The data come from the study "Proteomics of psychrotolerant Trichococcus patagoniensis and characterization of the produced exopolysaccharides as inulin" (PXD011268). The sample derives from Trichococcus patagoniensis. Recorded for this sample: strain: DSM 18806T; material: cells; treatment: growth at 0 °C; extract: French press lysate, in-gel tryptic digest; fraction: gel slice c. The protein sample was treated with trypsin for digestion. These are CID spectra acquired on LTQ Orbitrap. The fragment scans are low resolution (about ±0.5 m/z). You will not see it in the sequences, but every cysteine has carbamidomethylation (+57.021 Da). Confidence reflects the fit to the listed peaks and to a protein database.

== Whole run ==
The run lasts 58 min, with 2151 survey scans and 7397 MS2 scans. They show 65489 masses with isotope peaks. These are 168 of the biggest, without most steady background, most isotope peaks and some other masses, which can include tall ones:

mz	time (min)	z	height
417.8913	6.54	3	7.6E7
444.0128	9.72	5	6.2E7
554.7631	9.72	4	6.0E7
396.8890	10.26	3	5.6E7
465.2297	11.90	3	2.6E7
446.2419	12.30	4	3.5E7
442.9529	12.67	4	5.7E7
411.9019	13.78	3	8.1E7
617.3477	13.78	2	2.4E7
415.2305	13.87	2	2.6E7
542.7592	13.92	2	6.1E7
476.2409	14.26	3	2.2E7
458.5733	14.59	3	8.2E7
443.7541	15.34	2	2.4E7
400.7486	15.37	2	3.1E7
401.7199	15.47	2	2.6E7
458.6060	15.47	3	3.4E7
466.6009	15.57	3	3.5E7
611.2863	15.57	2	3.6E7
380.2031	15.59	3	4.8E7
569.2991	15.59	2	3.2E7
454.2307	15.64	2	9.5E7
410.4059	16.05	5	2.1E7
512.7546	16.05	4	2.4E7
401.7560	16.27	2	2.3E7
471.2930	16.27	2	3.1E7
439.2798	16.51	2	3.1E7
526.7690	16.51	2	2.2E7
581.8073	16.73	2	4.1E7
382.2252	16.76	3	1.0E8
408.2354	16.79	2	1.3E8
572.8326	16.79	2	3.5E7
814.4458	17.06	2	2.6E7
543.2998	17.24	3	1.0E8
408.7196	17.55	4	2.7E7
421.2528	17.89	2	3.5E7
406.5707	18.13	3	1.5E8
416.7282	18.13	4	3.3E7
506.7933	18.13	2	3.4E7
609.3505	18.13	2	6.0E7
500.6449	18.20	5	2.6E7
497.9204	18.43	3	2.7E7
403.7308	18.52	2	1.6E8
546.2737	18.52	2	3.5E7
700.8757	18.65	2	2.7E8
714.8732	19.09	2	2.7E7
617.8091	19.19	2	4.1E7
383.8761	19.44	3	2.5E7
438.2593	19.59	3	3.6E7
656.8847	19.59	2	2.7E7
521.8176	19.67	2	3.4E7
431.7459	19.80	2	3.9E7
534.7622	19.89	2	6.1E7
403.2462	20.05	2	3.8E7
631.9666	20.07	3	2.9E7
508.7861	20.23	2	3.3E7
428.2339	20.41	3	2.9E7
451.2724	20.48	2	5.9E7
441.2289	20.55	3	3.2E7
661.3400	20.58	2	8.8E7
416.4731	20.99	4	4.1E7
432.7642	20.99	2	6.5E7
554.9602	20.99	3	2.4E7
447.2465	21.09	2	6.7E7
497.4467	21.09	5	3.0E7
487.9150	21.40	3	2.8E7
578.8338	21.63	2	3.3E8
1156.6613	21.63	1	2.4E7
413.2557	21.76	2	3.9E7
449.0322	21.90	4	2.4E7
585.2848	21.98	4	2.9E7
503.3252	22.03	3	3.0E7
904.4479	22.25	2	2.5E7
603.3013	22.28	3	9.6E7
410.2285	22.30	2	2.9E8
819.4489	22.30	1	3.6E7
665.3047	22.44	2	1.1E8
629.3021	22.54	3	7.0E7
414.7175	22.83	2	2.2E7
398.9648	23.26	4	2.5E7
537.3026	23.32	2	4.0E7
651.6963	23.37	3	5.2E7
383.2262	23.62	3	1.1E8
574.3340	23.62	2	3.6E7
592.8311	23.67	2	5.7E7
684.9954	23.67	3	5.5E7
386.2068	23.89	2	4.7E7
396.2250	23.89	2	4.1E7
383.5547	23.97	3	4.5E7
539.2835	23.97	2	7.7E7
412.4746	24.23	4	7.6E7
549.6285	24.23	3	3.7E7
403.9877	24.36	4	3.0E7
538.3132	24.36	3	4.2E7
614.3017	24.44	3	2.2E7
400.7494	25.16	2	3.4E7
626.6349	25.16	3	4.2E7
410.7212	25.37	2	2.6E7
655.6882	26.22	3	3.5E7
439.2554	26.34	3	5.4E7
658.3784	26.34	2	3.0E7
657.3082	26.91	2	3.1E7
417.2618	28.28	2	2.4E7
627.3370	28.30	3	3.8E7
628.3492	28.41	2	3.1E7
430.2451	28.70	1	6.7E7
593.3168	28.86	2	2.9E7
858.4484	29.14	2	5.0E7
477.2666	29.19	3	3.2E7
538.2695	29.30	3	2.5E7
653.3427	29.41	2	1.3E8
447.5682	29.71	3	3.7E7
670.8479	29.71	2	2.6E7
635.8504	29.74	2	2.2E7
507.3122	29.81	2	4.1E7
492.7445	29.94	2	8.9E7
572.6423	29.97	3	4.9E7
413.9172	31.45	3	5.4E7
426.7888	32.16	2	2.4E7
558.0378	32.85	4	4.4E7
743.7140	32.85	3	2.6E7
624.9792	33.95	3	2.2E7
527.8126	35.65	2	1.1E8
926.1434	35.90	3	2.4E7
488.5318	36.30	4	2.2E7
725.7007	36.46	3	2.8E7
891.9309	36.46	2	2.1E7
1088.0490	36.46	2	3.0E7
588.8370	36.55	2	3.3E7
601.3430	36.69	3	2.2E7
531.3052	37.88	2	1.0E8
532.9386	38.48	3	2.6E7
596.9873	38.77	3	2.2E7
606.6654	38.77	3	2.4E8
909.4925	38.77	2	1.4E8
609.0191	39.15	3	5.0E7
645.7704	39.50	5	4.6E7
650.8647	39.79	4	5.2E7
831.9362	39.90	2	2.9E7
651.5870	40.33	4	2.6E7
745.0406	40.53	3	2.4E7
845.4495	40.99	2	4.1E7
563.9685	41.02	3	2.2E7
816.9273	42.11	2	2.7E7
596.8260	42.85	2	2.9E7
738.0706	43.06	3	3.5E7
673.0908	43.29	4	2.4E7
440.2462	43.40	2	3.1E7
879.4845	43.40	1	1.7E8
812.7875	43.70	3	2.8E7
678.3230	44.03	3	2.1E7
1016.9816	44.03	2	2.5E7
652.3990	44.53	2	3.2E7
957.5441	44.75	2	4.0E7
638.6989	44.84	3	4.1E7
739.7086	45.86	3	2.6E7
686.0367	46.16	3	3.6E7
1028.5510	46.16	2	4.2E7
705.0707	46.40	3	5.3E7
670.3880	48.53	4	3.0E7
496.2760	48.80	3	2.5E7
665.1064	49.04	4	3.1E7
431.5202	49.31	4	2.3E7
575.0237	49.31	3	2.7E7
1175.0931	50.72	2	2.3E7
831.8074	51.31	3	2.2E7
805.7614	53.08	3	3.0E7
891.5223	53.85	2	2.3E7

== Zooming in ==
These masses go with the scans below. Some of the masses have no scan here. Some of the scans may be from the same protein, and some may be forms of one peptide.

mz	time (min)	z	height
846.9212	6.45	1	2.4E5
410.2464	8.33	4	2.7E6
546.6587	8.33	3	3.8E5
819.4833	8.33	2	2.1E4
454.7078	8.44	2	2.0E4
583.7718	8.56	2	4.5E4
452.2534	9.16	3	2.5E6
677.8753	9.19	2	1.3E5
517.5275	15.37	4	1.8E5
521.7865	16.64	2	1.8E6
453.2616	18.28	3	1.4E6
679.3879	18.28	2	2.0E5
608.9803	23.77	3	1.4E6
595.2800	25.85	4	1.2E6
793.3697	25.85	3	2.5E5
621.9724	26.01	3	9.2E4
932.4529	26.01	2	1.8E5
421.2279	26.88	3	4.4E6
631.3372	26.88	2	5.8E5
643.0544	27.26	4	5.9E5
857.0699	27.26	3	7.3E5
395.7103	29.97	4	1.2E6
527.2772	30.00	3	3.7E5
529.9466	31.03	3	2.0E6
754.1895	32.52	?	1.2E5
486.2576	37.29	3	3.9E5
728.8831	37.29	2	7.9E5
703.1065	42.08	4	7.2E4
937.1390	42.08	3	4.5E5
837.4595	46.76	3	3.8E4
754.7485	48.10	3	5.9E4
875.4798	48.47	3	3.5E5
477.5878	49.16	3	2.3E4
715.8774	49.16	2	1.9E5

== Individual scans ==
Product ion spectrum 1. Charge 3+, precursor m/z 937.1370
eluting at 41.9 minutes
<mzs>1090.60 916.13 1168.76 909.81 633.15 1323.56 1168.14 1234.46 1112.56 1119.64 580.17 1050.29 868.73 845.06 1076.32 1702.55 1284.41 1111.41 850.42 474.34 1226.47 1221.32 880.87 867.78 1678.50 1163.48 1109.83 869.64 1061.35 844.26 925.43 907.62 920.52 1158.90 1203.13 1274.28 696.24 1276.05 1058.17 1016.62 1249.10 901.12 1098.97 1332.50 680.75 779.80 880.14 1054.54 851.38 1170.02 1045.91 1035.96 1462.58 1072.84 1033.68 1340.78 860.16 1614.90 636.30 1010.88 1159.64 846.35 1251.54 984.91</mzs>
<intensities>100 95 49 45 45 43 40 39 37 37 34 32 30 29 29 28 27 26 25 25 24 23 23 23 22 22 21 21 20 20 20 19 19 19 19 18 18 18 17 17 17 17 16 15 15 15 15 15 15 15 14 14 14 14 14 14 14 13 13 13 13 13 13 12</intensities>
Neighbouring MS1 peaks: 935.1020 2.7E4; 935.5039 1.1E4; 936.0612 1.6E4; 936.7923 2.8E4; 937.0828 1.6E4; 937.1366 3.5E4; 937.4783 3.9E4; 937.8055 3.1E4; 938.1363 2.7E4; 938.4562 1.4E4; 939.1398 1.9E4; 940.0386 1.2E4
Peak annotations: [(474.34, "y4"), (1033.68, "y9"), (1090.60, "y10"), (779.80, "y14++"), (1050.29, "y19++"), (1251.54, "b11"), (1054.54, "b19++"), (1168.76, "b21++"), (580.17, "b5-H2O"), (880.14, "b16-H2O++"), (1159.64, "b21-H2O++")]
Sequence: QLLQDLGREPTPEEIGAEMDLPTEK, 90%
Source protein: RNA polymerase sigma factor SigA (sigA, A0A2T5ILM1)

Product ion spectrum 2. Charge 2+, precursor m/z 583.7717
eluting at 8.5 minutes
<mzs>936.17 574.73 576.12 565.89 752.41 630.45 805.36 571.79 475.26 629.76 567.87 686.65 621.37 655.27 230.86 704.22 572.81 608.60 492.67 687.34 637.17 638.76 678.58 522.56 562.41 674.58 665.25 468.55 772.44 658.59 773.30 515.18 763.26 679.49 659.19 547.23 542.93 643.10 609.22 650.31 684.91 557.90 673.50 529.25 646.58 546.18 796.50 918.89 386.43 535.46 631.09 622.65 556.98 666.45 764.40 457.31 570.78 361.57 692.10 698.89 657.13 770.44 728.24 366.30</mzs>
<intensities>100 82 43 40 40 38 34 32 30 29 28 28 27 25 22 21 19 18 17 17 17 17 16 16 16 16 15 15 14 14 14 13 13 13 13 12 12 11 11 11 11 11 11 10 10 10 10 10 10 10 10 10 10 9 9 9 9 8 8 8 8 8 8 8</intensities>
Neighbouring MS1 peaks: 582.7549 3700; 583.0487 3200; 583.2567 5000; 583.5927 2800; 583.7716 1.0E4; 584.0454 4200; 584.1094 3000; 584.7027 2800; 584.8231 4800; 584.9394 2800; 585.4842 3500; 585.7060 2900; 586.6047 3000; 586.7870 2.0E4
Peak annotations: [(475.26, "y4"), (576.12, "y5"), (704.22, "y6"), (805.36, "y7"), (936.17, "y8"), (230.86, "b2"), (692.10, "b6"), (763.26, "b7"), (574.73, "precursor-H2O++")]
Sequence: TEMTQTAEQK, 99%
Source protein: Branched-chain-amino-acid aminotransferase (C8U37_1301, A0A2T5I8S7)

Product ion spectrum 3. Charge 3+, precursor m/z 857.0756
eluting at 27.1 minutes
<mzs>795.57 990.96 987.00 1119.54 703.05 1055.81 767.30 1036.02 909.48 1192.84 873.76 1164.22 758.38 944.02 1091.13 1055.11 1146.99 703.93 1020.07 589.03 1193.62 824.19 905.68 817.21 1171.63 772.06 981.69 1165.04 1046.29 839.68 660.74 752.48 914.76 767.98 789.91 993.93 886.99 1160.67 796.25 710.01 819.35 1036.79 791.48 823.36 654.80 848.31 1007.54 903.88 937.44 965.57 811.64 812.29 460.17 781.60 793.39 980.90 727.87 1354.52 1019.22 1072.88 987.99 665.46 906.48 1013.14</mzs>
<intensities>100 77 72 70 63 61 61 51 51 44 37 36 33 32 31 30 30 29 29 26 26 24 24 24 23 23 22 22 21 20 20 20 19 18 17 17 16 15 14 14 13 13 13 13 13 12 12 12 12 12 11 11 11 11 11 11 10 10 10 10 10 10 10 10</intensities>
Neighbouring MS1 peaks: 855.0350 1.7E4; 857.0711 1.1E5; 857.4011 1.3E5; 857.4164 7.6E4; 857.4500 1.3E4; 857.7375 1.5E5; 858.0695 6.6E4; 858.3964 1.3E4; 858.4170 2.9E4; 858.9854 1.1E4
Peak annotations: [(812.29, "y7"), (654.80, "y12++"), (703.05, "y13++"), (767.30, "y14++"), (873.76, "y16++"), (909.48, "y17++"), (990.96, "y18++"), (1055.81, "y19++"), (1091.13, "y20++"), (1119.54, "y21++"), (1192.84, "y22++"), (795.57, "y22+++"), (589.03, "b6"), (1164.22, "b11"), (772.06, "b15++"), (914.76, "b18++"), (1019.22, "b10-NH3"), (1036.02, "b10 or b20-H2O++"), (1165.04, "b11 isotope")]
Sequence: AIFGAEYANVQPHSGSQANM[Oxidation]AAYR, 99%
Source protein: Serine hydroxymethyltransferase (glyA, A0A2T5IN50)

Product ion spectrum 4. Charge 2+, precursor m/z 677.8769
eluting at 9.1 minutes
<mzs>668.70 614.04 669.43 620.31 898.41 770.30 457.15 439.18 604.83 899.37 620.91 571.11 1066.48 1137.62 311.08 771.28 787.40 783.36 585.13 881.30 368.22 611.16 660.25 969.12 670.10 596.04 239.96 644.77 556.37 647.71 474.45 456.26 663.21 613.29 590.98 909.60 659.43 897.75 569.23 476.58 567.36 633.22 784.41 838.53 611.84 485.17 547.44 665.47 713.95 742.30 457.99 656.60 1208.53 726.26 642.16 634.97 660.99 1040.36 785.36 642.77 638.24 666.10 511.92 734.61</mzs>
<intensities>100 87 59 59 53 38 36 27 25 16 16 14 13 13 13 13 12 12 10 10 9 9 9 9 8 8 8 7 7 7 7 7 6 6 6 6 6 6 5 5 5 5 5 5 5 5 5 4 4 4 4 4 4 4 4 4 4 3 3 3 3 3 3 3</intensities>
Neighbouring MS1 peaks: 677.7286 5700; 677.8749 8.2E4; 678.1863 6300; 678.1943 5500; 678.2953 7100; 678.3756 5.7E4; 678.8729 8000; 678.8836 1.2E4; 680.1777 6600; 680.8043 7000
Peak annotations: [(457.15, "y5"), (899.37, "y9"), (620.31, "y12++"), (456.26, "b4"), (571.11, "b5"), (642.16, "b6"), (770.30, "b7"), (898.41, "b8"), (1066.48, "b10"), (1137.62, "b11"), (1208.53, "b12"), (604.83, "b12++"), (742.30, "a7"), (439.18, "b4-NH3 or y5-H2O"), (585.13, "y11++ or y6"), (881.30, "b8-NH3 or y9-H2O"), (668.70, "precursor-H2O++"), (457.99, "y5 isotope"), (771.28, "b7 isotope")]
Sequence: DAIRDAQKPAAAK, 99%
Source protein: Superfamily II DNA/RNA helicase (C8U37_11046, A0A2T5IJX8)

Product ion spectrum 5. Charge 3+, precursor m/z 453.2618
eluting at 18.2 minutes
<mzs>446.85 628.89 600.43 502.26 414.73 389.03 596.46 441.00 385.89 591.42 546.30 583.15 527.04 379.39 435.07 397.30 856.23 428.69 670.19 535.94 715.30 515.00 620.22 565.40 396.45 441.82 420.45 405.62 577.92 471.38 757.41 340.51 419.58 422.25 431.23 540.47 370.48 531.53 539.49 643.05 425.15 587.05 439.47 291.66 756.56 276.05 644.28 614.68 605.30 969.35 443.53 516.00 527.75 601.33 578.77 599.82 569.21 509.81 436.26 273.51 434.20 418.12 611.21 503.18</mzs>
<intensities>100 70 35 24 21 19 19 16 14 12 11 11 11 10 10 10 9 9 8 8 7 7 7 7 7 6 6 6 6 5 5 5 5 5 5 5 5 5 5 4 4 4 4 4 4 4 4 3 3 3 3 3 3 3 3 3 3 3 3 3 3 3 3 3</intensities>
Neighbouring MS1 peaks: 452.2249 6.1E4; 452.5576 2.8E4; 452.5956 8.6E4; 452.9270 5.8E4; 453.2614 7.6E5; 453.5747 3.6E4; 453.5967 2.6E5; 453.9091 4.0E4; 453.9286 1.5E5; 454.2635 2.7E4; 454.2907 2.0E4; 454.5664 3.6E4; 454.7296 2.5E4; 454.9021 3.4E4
Peak annotations: [(276.05, "y2"), (389.03, "y3"), (502.26, "y4"), (715.30, "y6"), (422.25, "y7++"), (600.43, "y10++"), (628.89, "y11++"), (515.00, "b5"), (379.39, "b7++"), (856.23, "b8"), (428.69, "b8++"), (969.35, "b9"), (583.15, "y5-H2O"), (591.42, "y10-H2O++"), (446.85, "precursor-H2O+++"), (503.18, "y4 isotope"), (516.00, "b5 isotope")]
Sequence: TGEQVKNVIIEK, 99%
Source protein: Signal recognition particle receptor FtsY (ftsY, A0A2T5IAD9)

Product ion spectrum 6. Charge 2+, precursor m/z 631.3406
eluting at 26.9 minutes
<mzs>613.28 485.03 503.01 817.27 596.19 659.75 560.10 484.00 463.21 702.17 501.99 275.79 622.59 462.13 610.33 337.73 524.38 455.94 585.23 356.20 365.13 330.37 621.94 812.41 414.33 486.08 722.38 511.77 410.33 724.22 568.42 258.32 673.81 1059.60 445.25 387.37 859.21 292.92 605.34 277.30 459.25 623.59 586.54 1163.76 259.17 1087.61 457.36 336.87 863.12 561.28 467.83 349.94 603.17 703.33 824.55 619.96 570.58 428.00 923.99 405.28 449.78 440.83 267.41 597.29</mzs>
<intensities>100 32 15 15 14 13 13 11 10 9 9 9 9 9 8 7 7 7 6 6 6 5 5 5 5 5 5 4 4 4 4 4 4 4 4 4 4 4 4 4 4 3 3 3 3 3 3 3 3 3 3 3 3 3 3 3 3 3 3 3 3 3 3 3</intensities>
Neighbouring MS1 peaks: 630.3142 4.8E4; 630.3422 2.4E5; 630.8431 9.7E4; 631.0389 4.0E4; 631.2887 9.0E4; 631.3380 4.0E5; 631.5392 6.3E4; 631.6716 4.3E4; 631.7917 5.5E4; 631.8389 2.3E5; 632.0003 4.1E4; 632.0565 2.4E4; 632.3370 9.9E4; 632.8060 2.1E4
Peak annotations: [(445.25, "y4"), (560.10, "y5"), (702.17, "b6"), (817.27, "b7"), (1087.61, "b10"), (428.00, "y4-NH3"), (561.28, "y5 isotope"), (703.33, "b6 isotope")]
Sequence: LRFGLDDGNVR, 90%
Source protein: RNA polymerase sigma factor SigA (sigA, A0A2T5ILM1)

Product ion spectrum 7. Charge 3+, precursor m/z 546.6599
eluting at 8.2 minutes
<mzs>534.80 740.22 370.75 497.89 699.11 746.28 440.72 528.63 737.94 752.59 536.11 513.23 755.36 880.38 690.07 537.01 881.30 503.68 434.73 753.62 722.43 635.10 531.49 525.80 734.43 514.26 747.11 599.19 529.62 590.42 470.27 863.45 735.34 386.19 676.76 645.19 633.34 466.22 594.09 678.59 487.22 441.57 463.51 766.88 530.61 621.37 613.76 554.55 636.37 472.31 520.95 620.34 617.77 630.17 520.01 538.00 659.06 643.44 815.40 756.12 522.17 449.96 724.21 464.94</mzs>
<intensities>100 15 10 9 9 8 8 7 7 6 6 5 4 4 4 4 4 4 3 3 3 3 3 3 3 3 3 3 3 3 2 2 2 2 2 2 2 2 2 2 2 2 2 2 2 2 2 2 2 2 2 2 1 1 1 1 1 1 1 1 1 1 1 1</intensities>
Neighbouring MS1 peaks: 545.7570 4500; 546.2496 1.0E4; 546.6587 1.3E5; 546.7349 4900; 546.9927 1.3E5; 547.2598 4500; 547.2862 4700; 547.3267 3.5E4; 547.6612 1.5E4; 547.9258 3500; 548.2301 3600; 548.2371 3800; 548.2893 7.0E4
Peak annotations: [(386.19, "y4"), (740.22, "y7"), (370.75, "y7++"), (434.73, "y8++"), (534.80, "y10++"), (699.11, "y13++")]
Sequence: QLAKETVKPEKPAAK, 99%
Source protein: RNA polymerase sigma factor SigA (sigA, A0A2T5ILM1)

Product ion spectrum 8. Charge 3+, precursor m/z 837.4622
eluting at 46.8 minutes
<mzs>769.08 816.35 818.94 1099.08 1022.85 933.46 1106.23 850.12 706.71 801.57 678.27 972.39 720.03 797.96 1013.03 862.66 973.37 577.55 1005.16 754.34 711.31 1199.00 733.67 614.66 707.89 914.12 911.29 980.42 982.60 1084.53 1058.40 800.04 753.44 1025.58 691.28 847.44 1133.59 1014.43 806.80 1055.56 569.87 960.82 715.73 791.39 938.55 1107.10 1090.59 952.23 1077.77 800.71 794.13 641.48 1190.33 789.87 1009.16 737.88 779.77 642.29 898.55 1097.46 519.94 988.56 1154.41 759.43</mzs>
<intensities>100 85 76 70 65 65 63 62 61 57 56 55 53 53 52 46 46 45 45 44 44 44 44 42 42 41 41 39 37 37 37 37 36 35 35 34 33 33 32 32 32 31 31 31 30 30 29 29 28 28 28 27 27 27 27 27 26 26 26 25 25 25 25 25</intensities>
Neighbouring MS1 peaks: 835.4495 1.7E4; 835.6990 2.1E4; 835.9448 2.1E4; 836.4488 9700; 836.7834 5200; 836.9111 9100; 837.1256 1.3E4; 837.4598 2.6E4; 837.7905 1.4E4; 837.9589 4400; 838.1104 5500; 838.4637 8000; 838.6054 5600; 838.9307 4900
Peak annotations: [(816.35, "y8"), (972.39, "y10"), (614.66, "y12++"), (678.27, "y13++"), (800.04, "y15++"), (914.12, "y17++"), (1099.08, "y20++"), (1097.46, "b10"), (1154.41, "b11"), (720.03, "b13++"), (797.96, "b15++"), (847.44, "b16++"), (898.55, "y9-NH3")]
Sequence: AGAIEQLEVWGQRVGVPVVTSDAK isolated at M+1, 90%
Source protein: Signal recognition particle receptor FtsY (ftsY, A0A2T5IAD9)

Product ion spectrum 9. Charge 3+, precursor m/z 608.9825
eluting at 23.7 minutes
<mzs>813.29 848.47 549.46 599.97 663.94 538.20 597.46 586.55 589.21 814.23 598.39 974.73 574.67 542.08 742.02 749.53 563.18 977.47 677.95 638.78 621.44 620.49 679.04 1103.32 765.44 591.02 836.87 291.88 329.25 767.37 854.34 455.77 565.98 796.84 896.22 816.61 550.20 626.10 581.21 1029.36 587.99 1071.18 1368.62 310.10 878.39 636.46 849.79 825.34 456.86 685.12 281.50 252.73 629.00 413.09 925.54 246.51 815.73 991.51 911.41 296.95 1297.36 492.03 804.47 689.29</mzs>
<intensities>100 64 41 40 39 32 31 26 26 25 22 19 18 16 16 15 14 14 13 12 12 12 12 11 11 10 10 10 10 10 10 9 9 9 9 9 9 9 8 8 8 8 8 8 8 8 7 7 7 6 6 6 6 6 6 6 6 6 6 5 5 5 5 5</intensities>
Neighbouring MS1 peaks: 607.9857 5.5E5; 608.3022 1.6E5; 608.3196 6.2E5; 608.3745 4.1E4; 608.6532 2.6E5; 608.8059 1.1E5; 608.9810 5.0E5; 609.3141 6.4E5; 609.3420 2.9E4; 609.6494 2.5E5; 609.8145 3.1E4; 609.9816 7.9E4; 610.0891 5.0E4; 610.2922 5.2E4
Peak annotations: [(329.25, "y3"), (549.46, "y5"), (749.53, "y7"), (1368.62, "y12"), (685.12, "y12++"), (813.29, "y15++"), (574.67, "b11++"), (638.78, "b12++"), (804.47, "y15-H2O++")]
Sequence: AQGSILTNKYAEGYPGR, 75%; AQGSLLTNKYAEGYPGR, 10%
I/L variants: identical fragment masses.
Source protein: Serine hydroxymethyltransferase (glyA, A0A2T5IN50)

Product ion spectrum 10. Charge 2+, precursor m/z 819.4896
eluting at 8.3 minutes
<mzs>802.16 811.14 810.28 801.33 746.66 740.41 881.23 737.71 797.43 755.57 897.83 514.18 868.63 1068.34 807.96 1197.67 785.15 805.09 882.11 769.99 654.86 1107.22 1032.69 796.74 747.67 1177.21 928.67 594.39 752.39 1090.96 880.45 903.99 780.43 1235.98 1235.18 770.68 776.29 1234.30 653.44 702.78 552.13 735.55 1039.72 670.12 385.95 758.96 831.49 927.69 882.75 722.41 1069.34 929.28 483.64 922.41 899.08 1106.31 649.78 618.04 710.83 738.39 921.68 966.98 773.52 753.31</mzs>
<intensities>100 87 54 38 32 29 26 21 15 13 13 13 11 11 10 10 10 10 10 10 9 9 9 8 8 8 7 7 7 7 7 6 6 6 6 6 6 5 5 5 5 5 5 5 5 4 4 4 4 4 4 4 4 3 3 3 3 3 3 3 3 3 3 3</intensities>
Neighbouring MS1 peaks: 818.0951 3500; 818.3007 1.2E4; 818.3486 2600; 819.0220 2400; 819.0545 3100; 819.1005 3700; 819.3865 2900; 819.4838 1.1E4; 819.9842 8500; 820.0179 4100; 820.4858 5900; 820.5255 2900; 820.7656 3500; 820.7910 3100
Peak annotations: [(514.18, "y5"), (740.41, "y7"), (868.63, "y8"), (1068.34, "y10"), (1197.67, "y11"), (755.57, "y14++"), (722.41, "y7-H2O"), (552.13, "b5-H2O"), (752.39, "b7-H2O"), (880.45, "b8-H2O"), (746.66, "b14++ or y14-H2O++"), (810.28, "precursor-H2O++"), (1069.34, "y10 isotope")]
Sequence: QLAKETVKPEKPAAK, 99%
Source protein: RNA polymerase sigma factor SigA (sigA, A0A2T5ILM1)

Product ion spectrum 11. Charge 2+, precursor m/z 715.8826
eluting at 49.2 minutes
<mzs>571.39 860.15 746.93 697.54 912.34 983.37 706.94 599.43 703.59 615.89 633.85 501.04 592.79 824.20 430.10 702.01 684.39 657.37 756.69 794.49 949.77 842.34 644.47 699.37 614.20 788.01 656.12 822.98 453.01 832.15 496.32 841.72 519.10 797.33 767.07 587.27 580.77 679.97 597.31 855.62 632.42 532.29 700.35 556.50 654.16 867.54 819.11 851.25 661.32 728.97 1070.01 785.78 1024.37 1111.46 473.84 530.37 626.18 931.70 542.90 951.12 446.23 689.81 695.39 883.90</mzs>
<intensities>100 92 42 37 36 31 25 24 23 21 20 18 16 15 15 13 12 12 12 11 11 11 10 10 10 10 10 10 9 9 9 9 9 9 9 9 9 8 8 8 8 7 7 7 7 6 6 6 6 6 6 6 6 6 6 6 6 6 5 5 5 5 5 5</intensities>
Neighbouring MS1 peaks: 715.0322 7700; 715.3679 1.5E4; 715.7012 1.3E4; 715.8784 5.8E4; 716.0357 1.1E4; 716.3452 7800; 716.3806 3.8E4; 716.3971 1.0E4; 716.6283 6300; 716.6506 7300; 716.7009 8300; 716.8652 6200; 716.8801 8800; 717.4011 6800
Peak annotations: [(571.39, "y4"), (684.39, "y5"), (797.33, "y6"), (912.34, "y7"), (983.37, "y8"), (1111.46, "y10"), (519.10, "b6"), (746.93, "b8"), (860.15, "b9"), (430.10, "b5-H2O"), (501.04, "b6-H2O"), (842.34, "b9-H2O"), (706.94, "precursor-H2O++")]
Sequence: FGDGAADLLPIWR, 99%
Source protein: NH(3)-dependent NAD(+) synthetase (nadE, A0A2T5IMI2)

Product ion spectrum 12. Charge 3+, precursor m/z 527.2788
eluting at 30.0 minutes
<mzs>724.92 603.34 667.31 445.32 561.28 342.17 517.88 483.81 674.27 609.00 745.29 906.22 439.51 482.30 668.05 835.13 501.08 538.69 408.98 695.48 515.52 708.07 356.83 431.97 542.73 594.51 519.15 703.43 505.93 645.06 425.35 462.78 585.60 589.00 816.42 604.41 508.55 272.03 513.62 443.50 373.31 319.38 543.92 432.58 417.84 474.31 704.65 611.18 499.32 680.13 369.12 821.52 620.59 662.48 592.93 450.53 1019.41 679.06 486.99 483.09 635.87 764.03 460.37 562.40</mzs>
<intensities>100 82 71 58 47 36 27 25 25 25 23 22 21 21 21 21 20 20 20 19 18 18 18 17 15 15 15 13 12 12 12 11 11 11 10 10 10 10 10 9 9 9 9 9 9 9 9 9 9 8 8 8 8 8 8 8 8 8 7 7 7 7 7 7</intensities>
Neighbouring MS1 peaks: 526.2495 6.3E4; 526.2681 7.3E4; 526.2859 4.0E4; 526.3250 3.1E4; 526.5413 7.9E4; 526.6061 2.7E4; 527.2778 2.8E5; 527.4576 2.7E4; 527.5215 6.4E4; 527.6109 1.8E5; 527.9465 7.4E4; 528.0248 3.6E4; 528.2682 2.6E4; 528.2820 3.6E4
Peak annotations: [(431.97, "y3"), (561.28, "y4"), (674.27, "y5"), (745.29, "y6"), (373.31, "y6++"), (816.42, "y7"), (482.30, "y8++"), (538.69, "y9++"), (603.34, "y10++"), (667.31, "y11++"), (445.32, "y11+++"), (724.92, "y12++"), (764.03, "b6"), (835.13, "b7"), (906.22, "b8"), (1019.41, "b9"), (703.43, "b12++"), (486.99, "b4-NH3"), (408.98, "y7++ or b7-H2O++"), (562.40, "y4 isotope")]
Sequence: MDKELFAAIEKER, 99%
Source protein: Serine hydroxymethyltransferase (glyA, A0A2T5IN50)

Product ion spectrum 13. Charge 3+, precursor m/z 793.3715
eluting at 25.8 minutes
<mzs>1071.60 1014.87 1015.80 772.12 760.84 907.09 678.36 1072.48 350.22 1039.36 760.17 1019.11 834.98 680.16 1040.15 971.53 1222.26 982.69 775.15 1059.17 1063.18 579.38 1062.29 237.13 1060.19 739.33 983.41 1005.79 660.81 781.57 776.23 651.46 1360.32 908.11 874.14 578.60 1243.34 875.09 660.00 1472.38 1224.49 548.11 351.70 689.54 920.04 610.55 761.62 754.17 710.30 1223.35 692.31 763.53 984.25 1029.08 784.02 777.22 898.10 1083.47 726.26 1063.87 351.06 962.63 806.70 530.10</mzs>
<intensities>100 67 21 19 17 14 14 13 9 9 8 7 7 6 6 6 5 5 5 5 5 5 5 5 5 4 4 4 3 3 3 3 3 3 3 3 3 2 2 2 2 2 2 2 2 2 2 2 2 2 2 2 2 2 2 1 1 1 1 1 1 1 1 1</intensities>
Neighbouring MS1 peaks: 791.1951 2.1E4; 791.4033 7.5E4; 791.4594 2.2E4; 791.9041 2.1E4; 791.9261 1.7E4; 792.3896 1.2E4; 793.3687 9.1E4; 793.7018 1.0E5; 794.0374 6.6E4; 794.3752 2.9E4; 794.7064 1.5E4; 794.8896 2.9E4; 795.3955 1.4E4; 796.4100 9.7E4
Peak annotations: [(874.14, "y7"), (1059.17, "y9"), (1222.26, "y10"), (1472.38, "y12"), (834.98, "y14++"), (907.09, "y16++"), (971.53, "y17++"), (1014.87, "y18++"), (1071.60, "y19++"), (760.84, "y20+++"), (237.13, "b2"), (350.22, "b3"), (1062.29, "y19-H2O++"), (548.11, "b5-H2O"), (1223.35, "y10 isotope")]
Sequence: VHISEGSPVLHYGQSCFEGM[Oxidation]K, 99%
Source protein: Branched-chain-amino-acid aminotransferase (C8U37_1301, A0A2T5I8S7)

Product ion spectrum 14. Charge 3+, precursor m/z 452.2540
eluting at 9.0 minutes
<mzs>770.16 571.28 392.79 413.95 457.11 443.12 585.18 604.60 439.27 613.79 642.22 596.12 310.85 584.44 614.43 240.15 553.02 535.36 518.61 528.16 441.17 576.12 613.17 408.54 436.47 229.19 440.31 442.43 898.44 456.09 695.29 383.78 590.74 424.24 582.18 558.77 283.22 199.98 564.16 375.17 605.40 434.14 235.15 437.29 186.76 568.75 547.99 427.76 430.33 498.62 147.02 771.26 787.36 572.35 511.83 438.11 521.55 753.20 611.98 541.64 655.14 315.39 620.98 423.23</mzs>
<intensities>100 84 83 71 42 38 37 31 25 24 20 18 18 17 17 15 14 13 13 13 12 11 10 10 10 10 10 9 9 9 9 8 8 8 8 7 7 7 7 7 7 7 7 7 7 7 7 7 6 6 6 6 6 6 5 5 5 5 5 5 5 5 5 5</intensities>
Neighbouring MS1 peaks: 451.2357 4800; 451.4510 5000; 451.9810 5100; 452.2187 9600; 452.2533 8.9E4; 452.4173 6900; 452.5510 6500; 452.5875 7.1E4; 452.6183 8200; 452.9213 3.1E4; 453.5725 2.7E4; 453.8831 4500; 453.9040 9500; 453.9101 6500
The same neutral mass as scan 4, in a different charge state and at about the same time. The peaks in common include scan 4's b4, b5, b6, b7, b8, b12++ and y5.
Peak annotations: [(147.02, "y1"), (457.11, "y5"), (392.79, "y8++"), (528.16, "y10++"), (413.95, "y12+++"), (456.09, "b4"), (571.28, "b5"), (642.22, "b6"), (770.16, "b7"), (898.44, "b8"), (604.60, "b12++"), (199.98, "y2-H2O"), (553.02, "b5-H2O"), (439.27, "y5-H2O or b4-NH3"), (585.18, "y6 or y11++"), (572.35, "b5 isotope"), (771.26, "b7 isotope")]
Sequence: DAIRDAQKPAAAK, 99%
Source protein: Superfamily II DNA/RNA helicase (C8U37_11046, A0A2T5IJX8)

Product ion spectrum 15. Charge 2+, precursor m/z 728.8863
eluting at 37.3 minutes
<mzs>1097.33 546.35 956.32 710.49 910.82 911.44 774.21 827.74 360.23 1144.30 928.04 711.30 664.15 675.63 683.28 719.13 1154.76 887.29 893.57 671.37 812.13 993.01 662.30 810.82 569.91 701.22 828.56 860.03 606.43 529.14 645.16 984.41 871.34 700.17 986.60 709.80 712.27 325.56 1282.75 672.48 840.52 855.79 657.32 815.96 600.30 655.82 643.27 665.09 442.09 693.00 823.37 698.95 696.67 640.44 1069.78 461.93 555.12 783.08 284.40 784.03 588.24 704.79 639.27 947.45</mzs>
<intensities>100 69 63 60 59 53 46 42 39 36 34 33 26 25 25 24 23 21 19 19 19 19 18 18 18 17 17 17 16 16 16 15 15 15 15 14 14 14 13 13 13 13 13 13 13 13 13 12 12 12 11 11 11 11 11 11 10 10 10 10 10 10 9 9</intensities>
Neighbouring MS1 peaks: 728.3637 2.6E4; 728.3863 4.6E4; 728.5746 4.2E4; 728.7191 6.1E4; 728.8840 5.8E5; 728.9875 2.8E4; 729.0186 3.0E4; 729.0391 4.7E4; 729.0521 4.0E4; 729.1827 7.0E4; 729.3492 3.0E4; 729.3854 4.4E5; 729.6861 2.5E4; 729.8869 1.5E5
Peak annotations: [(360.23, "y3"), (546.35, "y4"), (645.16, "y5"), (774.21, "y6"), (887.29, "y7"), (1144.30, "y9"), (442.09, "b5"), (683.28, "b7"), (812.13, "b8"), (911.44, "b9"), (1097.33, "b10"), (529.14, "y4-NH3")]
Sequence: AGAIEQLEVWGQR, 99%
Source protein: Signal recognition particle receptor FtsY (ftsY, A0A2T5IAD9)

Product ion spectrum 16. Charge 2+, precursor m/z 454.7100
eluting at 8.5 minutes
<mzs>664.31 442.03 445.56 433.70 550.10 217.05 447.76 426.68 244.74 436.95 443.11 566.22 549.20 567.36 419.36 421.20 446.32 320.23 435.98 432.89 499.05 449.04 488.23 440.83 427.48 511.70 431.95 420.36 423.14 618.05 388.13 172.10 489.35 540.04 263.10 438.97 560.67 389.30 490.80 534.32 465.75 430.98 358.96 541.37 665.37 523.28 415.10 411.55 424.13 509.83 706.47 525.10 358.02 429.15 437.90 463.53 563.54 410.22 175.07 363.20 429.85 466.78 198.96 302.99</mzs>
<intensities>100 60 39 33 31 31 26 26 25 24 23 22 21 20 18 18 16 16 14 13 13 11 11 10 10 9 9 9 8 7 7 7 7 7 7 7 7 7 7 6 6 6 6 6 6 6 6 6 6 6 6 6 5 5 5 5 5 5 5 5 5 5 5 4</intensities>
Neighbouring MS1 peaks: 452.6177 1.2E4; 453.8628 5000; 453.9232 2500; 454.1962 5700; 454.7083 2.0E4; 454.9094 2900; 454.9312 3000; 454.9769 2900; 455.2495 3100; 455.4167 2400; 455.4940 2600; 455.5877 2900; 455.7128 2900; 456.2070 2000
Peak annotations: [(175.07, "y1"), (302.99, "y2"), (550.10, "y4"), (664.31, "y5"), (429.15, "b4-NH3"), (217.05, "a2"), (445.56, "precursor-H2O++"), (665.37, "y5 isotope")]
Sequence: MINSCQR, 99%
Source protein: Branched-chain-amino-acid aminotransferase (C8U37_1301, A0A2T5I8S7)

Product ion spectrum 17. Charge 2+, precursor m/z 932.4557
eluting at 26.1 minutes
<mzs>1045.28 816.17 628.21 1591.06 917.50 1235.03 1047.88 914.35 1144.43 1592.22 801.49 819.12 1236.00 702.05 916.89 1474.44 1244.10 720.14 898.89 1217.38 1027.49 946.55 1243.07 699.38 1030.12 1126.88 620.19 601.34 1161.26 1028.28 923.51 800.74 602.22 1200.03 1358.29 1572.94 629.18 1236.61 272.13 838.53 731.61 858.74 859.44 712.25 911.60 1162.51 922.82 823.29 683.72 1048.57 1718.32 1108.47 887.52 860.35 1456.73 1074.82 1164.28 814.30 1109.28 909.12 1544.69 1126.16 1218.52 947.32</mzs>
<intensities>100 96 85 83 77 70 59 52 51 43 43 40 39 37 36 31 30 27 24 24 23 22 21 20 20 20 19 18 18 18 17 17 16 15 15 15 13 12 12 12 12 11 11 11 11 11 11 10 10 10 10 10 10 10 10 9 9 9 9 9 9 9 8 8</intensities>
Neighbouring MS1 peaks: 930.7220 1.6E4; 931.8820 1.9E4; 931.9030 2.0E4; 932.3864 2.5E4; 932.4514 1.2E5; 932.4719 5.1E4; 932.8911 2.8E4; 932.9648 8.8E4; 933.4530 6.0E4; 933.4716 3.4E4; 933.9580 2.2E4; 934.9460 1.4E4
Peak annotations: [(620.19, "y5"), (816.17, "y7"), (917.50, "y8"), (1045.28, "y9"), (1144.43, "y10"), (1358.29, "y12"), (1544.69, "y14"), (823.29, "y15++"), (720.14, "b7"), (819.12, "b8"), (1474.44, "b14"), (702.05, "b7-H2O"), (923.51, "precursor-H2O++")]
Sequence: AFTGEDVVQTPVTEENK, 99%
Source protein: Signal recognition particle receptor FtsY (ftsY, A0A2T5IAD9)

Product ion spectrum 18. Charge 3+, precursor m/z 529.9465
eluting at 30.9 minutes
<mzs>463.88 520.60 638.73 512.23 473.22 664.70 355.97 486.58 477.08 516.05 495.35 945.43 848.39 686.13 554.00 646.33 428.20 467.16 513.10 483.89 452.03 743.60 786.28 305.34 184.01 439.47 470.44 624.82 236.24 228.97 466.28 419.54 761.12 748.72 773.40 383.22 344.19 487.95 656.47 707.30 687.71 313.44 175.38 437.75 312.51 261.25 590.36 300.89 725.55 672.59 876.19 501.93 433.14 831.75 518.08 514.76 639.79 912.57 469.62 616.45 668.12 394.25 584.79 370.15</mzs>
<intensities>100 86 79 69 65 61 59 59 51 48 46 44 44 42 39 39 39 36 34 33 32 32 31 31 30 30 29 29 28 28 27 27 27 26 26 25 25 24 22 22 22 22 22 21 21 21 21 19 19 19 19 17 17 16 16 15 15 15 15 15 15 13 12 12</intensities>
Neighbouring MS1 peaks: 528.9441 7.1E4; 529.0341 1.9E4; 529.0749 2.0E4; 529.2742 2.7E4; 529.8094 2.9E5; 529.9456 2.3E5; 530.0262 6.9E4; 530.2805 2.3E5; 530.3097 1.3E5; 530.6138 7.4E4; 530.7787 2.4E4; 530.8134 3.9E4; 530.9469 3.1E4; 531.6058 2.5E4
Peak annotations: no ion series assigned
Sequence: unassigned

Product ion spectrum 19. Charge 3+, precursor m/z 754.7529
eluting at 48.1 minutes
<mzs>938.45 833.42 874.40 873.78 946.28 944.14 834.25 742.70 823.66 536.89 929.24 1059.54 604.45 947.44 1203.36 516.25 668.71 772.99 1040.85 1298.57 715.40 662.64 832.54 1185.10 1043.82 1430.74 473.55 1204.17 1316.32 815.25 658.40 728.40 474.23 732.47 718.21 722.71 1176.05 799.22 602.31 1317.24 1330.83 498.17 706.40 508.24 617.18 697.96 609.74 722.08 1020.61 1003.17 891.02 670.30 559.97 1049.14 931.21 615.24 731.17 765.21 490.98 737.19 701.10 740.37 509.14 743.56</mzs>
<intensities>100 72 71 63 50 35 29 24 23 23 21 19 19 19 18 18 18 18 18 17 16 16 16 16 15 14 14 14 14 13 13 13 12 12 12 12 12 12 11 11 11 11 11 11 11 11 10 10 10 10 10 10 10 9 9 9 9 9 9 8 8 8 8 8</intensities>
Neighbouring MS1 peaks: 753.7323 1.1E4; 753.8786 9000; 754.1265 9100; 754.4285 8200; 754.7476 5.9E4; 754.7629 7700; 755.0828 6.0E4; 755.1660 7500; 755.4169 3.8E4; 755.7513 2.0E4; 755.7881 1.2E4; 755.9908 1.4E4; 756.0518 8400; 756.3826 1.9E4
Peak annotations: [(604.45, "y6"), (732.47, "y7"), (946.28, "y9"), (1059.54, "y10"), (615.24, "y12++"), (1330.83, "y13"), (772.99, "y15++"), (823.66, "y16++"), (874.40, "y17++"), (938.45, "y18++"), (516.25, "b4"), (617.18, "b5"), (718.21, "b6"), (1203.36, "b11"), (602.31, "b11++"), (944.14, "b17++"), (498.17, "b4-H2O"), (536.89, "b10-H2O++"), (474.23, "y5-NH3 or y9++"), (833.42, "y8 or b7"), (947.44, "y9 isotope"), (1204.17, "b11 isotope")]
Sequence: [Gln->pyro-Glu]-QFKETTDVTGLILTKLDGTAK, 99%
Source protein: Signal recognition particle receptor FtsY (ftsY, A0A2T5IAD9)

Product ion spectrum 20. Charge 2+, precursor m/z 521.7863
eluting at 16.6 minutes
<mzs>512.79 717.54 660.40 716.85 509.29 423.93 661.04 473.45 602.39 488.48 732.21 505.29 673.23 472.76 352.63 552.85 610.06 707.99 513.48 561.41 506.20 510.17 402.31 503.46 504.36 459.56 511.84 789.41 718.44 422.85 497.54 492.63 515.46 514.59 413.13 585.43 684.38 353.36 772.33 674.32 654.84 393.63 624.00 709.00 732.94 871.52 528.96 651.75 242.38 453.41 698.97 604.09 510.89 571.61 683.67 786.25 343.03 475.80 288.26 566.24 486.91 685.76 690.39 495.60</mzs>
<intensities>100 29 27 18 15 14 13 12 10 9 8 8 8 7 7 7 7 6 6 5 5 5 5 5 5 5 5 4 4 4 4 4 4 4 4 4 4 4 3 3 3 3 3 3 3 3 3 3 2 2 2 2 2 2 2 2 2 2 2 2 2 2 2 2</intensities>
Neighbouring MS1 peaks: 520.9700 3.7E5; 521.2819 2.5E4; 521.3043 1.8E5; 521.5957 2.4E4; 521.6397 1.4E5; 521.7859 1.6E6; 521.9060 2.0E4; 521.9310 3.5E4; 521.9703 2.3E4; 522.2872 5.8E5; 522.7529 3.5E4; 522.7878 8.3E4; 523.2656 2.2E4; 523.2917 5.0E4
Peak annotations: [(288.26, "y2"), (402.31, "y3"), (473.45, "y4"), (602.39, "y5"), (353.36, "b3-NH3"), (512.79, "precursor-H2O++")]
Sequence: QQLAEANLR, 99%
Source protein: RNA polymerase sigma factor SigA (sigA, A0A2T5ILM1)

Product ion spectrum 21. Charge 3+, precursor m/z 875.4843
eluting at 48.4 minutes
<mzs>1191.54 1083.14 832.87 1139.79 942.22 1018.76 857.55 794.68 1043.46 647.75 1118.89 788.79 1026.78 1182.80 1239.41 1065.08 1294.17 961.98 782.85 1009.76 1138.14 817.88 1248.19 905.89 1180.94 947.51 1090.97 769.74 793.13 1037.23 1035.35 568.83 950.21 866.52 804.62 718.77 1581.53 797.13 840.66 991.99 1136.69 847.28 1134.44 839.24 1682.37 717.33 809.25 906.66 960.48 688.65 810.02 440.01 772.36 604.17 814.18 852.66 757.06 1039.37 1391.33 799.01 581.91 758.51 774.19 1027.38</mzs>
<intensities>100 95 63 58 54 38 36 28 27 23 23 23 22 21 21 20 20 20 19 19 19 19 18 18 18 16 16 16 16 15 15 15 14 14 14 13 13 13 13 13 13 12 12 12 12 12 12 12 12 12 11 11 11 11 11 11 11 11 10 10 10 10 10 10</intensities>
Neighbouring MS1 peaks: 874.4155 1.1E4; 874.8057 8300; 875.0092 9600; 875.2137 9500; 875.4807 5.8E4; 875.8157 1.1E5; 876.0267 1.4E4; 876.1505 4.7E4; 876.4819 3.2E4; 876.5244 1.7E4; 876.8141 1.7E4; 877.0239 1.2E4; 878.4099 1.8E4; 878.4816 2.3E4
Peak annotations: [(942.22, "y9"), (1043.46, "y10"), (772.36, "y15++"), (1191.54, "y24++"), (1248.19, "y25++"), (647.75, "b13++"), (1027.38, "b21++"), (1083.14, "b22++"), (1139.79, "b23++"), (1182.80, "y24-H2O++"), (832.87, "b17-H2O++")]
Sequence: EIPGGATETLLVLDATTGQNALIQAK, 60%
Source protein: Signal recognition particle receptor FtsY (ftsY, A0A2T5IAD9), if the peptide is right

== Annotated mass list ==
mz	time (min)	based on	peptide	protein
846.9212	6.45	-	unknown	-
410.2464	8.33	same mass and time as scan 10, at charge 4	QLAKETVKPEKPAAK	sigA
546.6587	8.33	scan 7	QLAKETVKPEKPAAK	sigA
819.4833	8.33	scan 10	QLAKETVKPEKPAAK	sigA
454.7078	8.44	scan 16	MINSCQR	Branched-chain-amino-acid aminotransferase (A0A2T5I8S7)
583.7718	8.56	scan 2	TEMTQTAEQK	Branched-chain-amino-acid aminotransferase (A0A2T5I8S7)
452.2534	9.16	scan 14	DAIRDAQKPAAAK	Superfamily II DNA/RNA helicase (A0A2T5IJX8)
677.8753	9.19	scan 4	DAIRDAQKPAAAK	Superfamily II DNA/RNA helicase (A0A2T5IJX8)
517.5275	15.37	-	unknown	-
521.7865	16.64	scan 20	QQLAEANLR	sigA
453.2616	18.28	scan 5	TGEQVKNVIIEK	ftsY
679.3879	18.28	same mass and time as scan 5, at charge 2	TGEQVKNVIIEK	ftsY
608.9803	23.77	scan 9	AQGSILTNKYAEGYPGR (I or L uncertain)	glyA
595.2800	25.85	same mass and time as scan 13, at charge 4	VHISEGSPVLHYGQSCFEGM[Oxidation]K	Branched-chain-amino-acid aminotransferase (A0A2T5I8S7)
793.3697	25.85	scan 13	VHISEGSPVLHYGQSCFEGM[Oxidation]K	Branched-chain-amino-acid aminotransferase (A0A2T5I8S7)
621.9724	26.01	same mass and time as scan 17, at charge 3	AFTGEDVVQTPVTEENK	ftsY
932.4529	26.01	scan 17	AFTGEDVVQTPVTEENK	ftsY
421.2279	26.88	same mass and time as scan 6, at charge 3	LRFGLDDGNVR	sigA
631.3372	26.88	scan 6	LRFGLDDGNVR	sigA
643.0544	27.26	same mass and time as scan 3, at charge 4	AIFGAEYANVQPHSGSQANM[Oxidation]AAYR	glyA
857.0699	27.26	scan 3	AIFGAEYANVQPHSGSQANM[Oxidation]AAYR	glyA
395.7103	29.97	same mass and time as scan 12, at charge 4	MDKELFAAIEKER	glyA
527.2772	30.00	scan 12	MDKELFAAIEKER	glyA
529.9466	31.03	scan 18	unknown	-
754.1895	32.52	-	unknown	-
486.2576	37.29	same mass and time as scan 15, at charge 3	AGAIEQLEVWGQR	ftsY
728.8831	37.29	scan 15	AGAIEQLEVWGQR	ftsY
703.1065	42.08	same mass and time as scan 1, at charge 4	QLLQDLGREPTPEEIGAEMDLPTEK	sigA
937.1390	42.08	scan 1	QLLQDLGREPTPEEIGAEMDLPTEK	sigA
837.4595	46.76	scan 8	AGAIEQLEVWGQRVGVPVVTSDAK isolated at M+1	ftsY
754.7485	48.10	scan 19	[Gln->pyro-Glu]-QFKETTDVTGLILTKLDGTAK	ftsY
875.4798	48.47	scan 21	EIPGGATETLLVLDATTGQNALIQAK (uncertain)	ftsY, if the peptide is right
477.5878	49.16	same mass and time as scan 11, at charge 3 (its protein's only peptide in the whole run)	FGDGAADLLPIWR	nadE (rests on one peptide)
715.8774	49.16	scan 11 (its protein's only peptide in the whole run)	FGDGAADLLPIWR	nadE (rests on one peptide)

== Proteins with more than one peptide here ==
- Scans 1, 6, 7, 10 and 20: 4 peptides of RNA polymerase sigma factor SigA (sigA, A0A2T5ILM1). These scans cover residues 74-88, 142-150, 234-258 and 326-336 of its 377 residues.
- Scans 2, 13 and 16: 3 peptides of Branched-chain-amino-acid aminotransferase (C8U37_1301, A0A2T5I8S7). These scans cover residues 2-11, 51-71 and 92-98 of its 349 residues.
- Scans 3, 9 and 12: 3 peptides of Serine hydroxymethyltransferase (glyA, A0A2T5IN50). These scans cover residues 1-13, 36-52 and 74-97 of its 412 residues.
- Scans 5, 8, 15, 17 and 19: 5 peptides of Signal recognition particle receptor FtsY (ftsY, A0A2T5IAD9). These scans cover residues 10-26, 97-108, 171-194 and 270-290 of its 337 residues. Scan 21 may belong here too.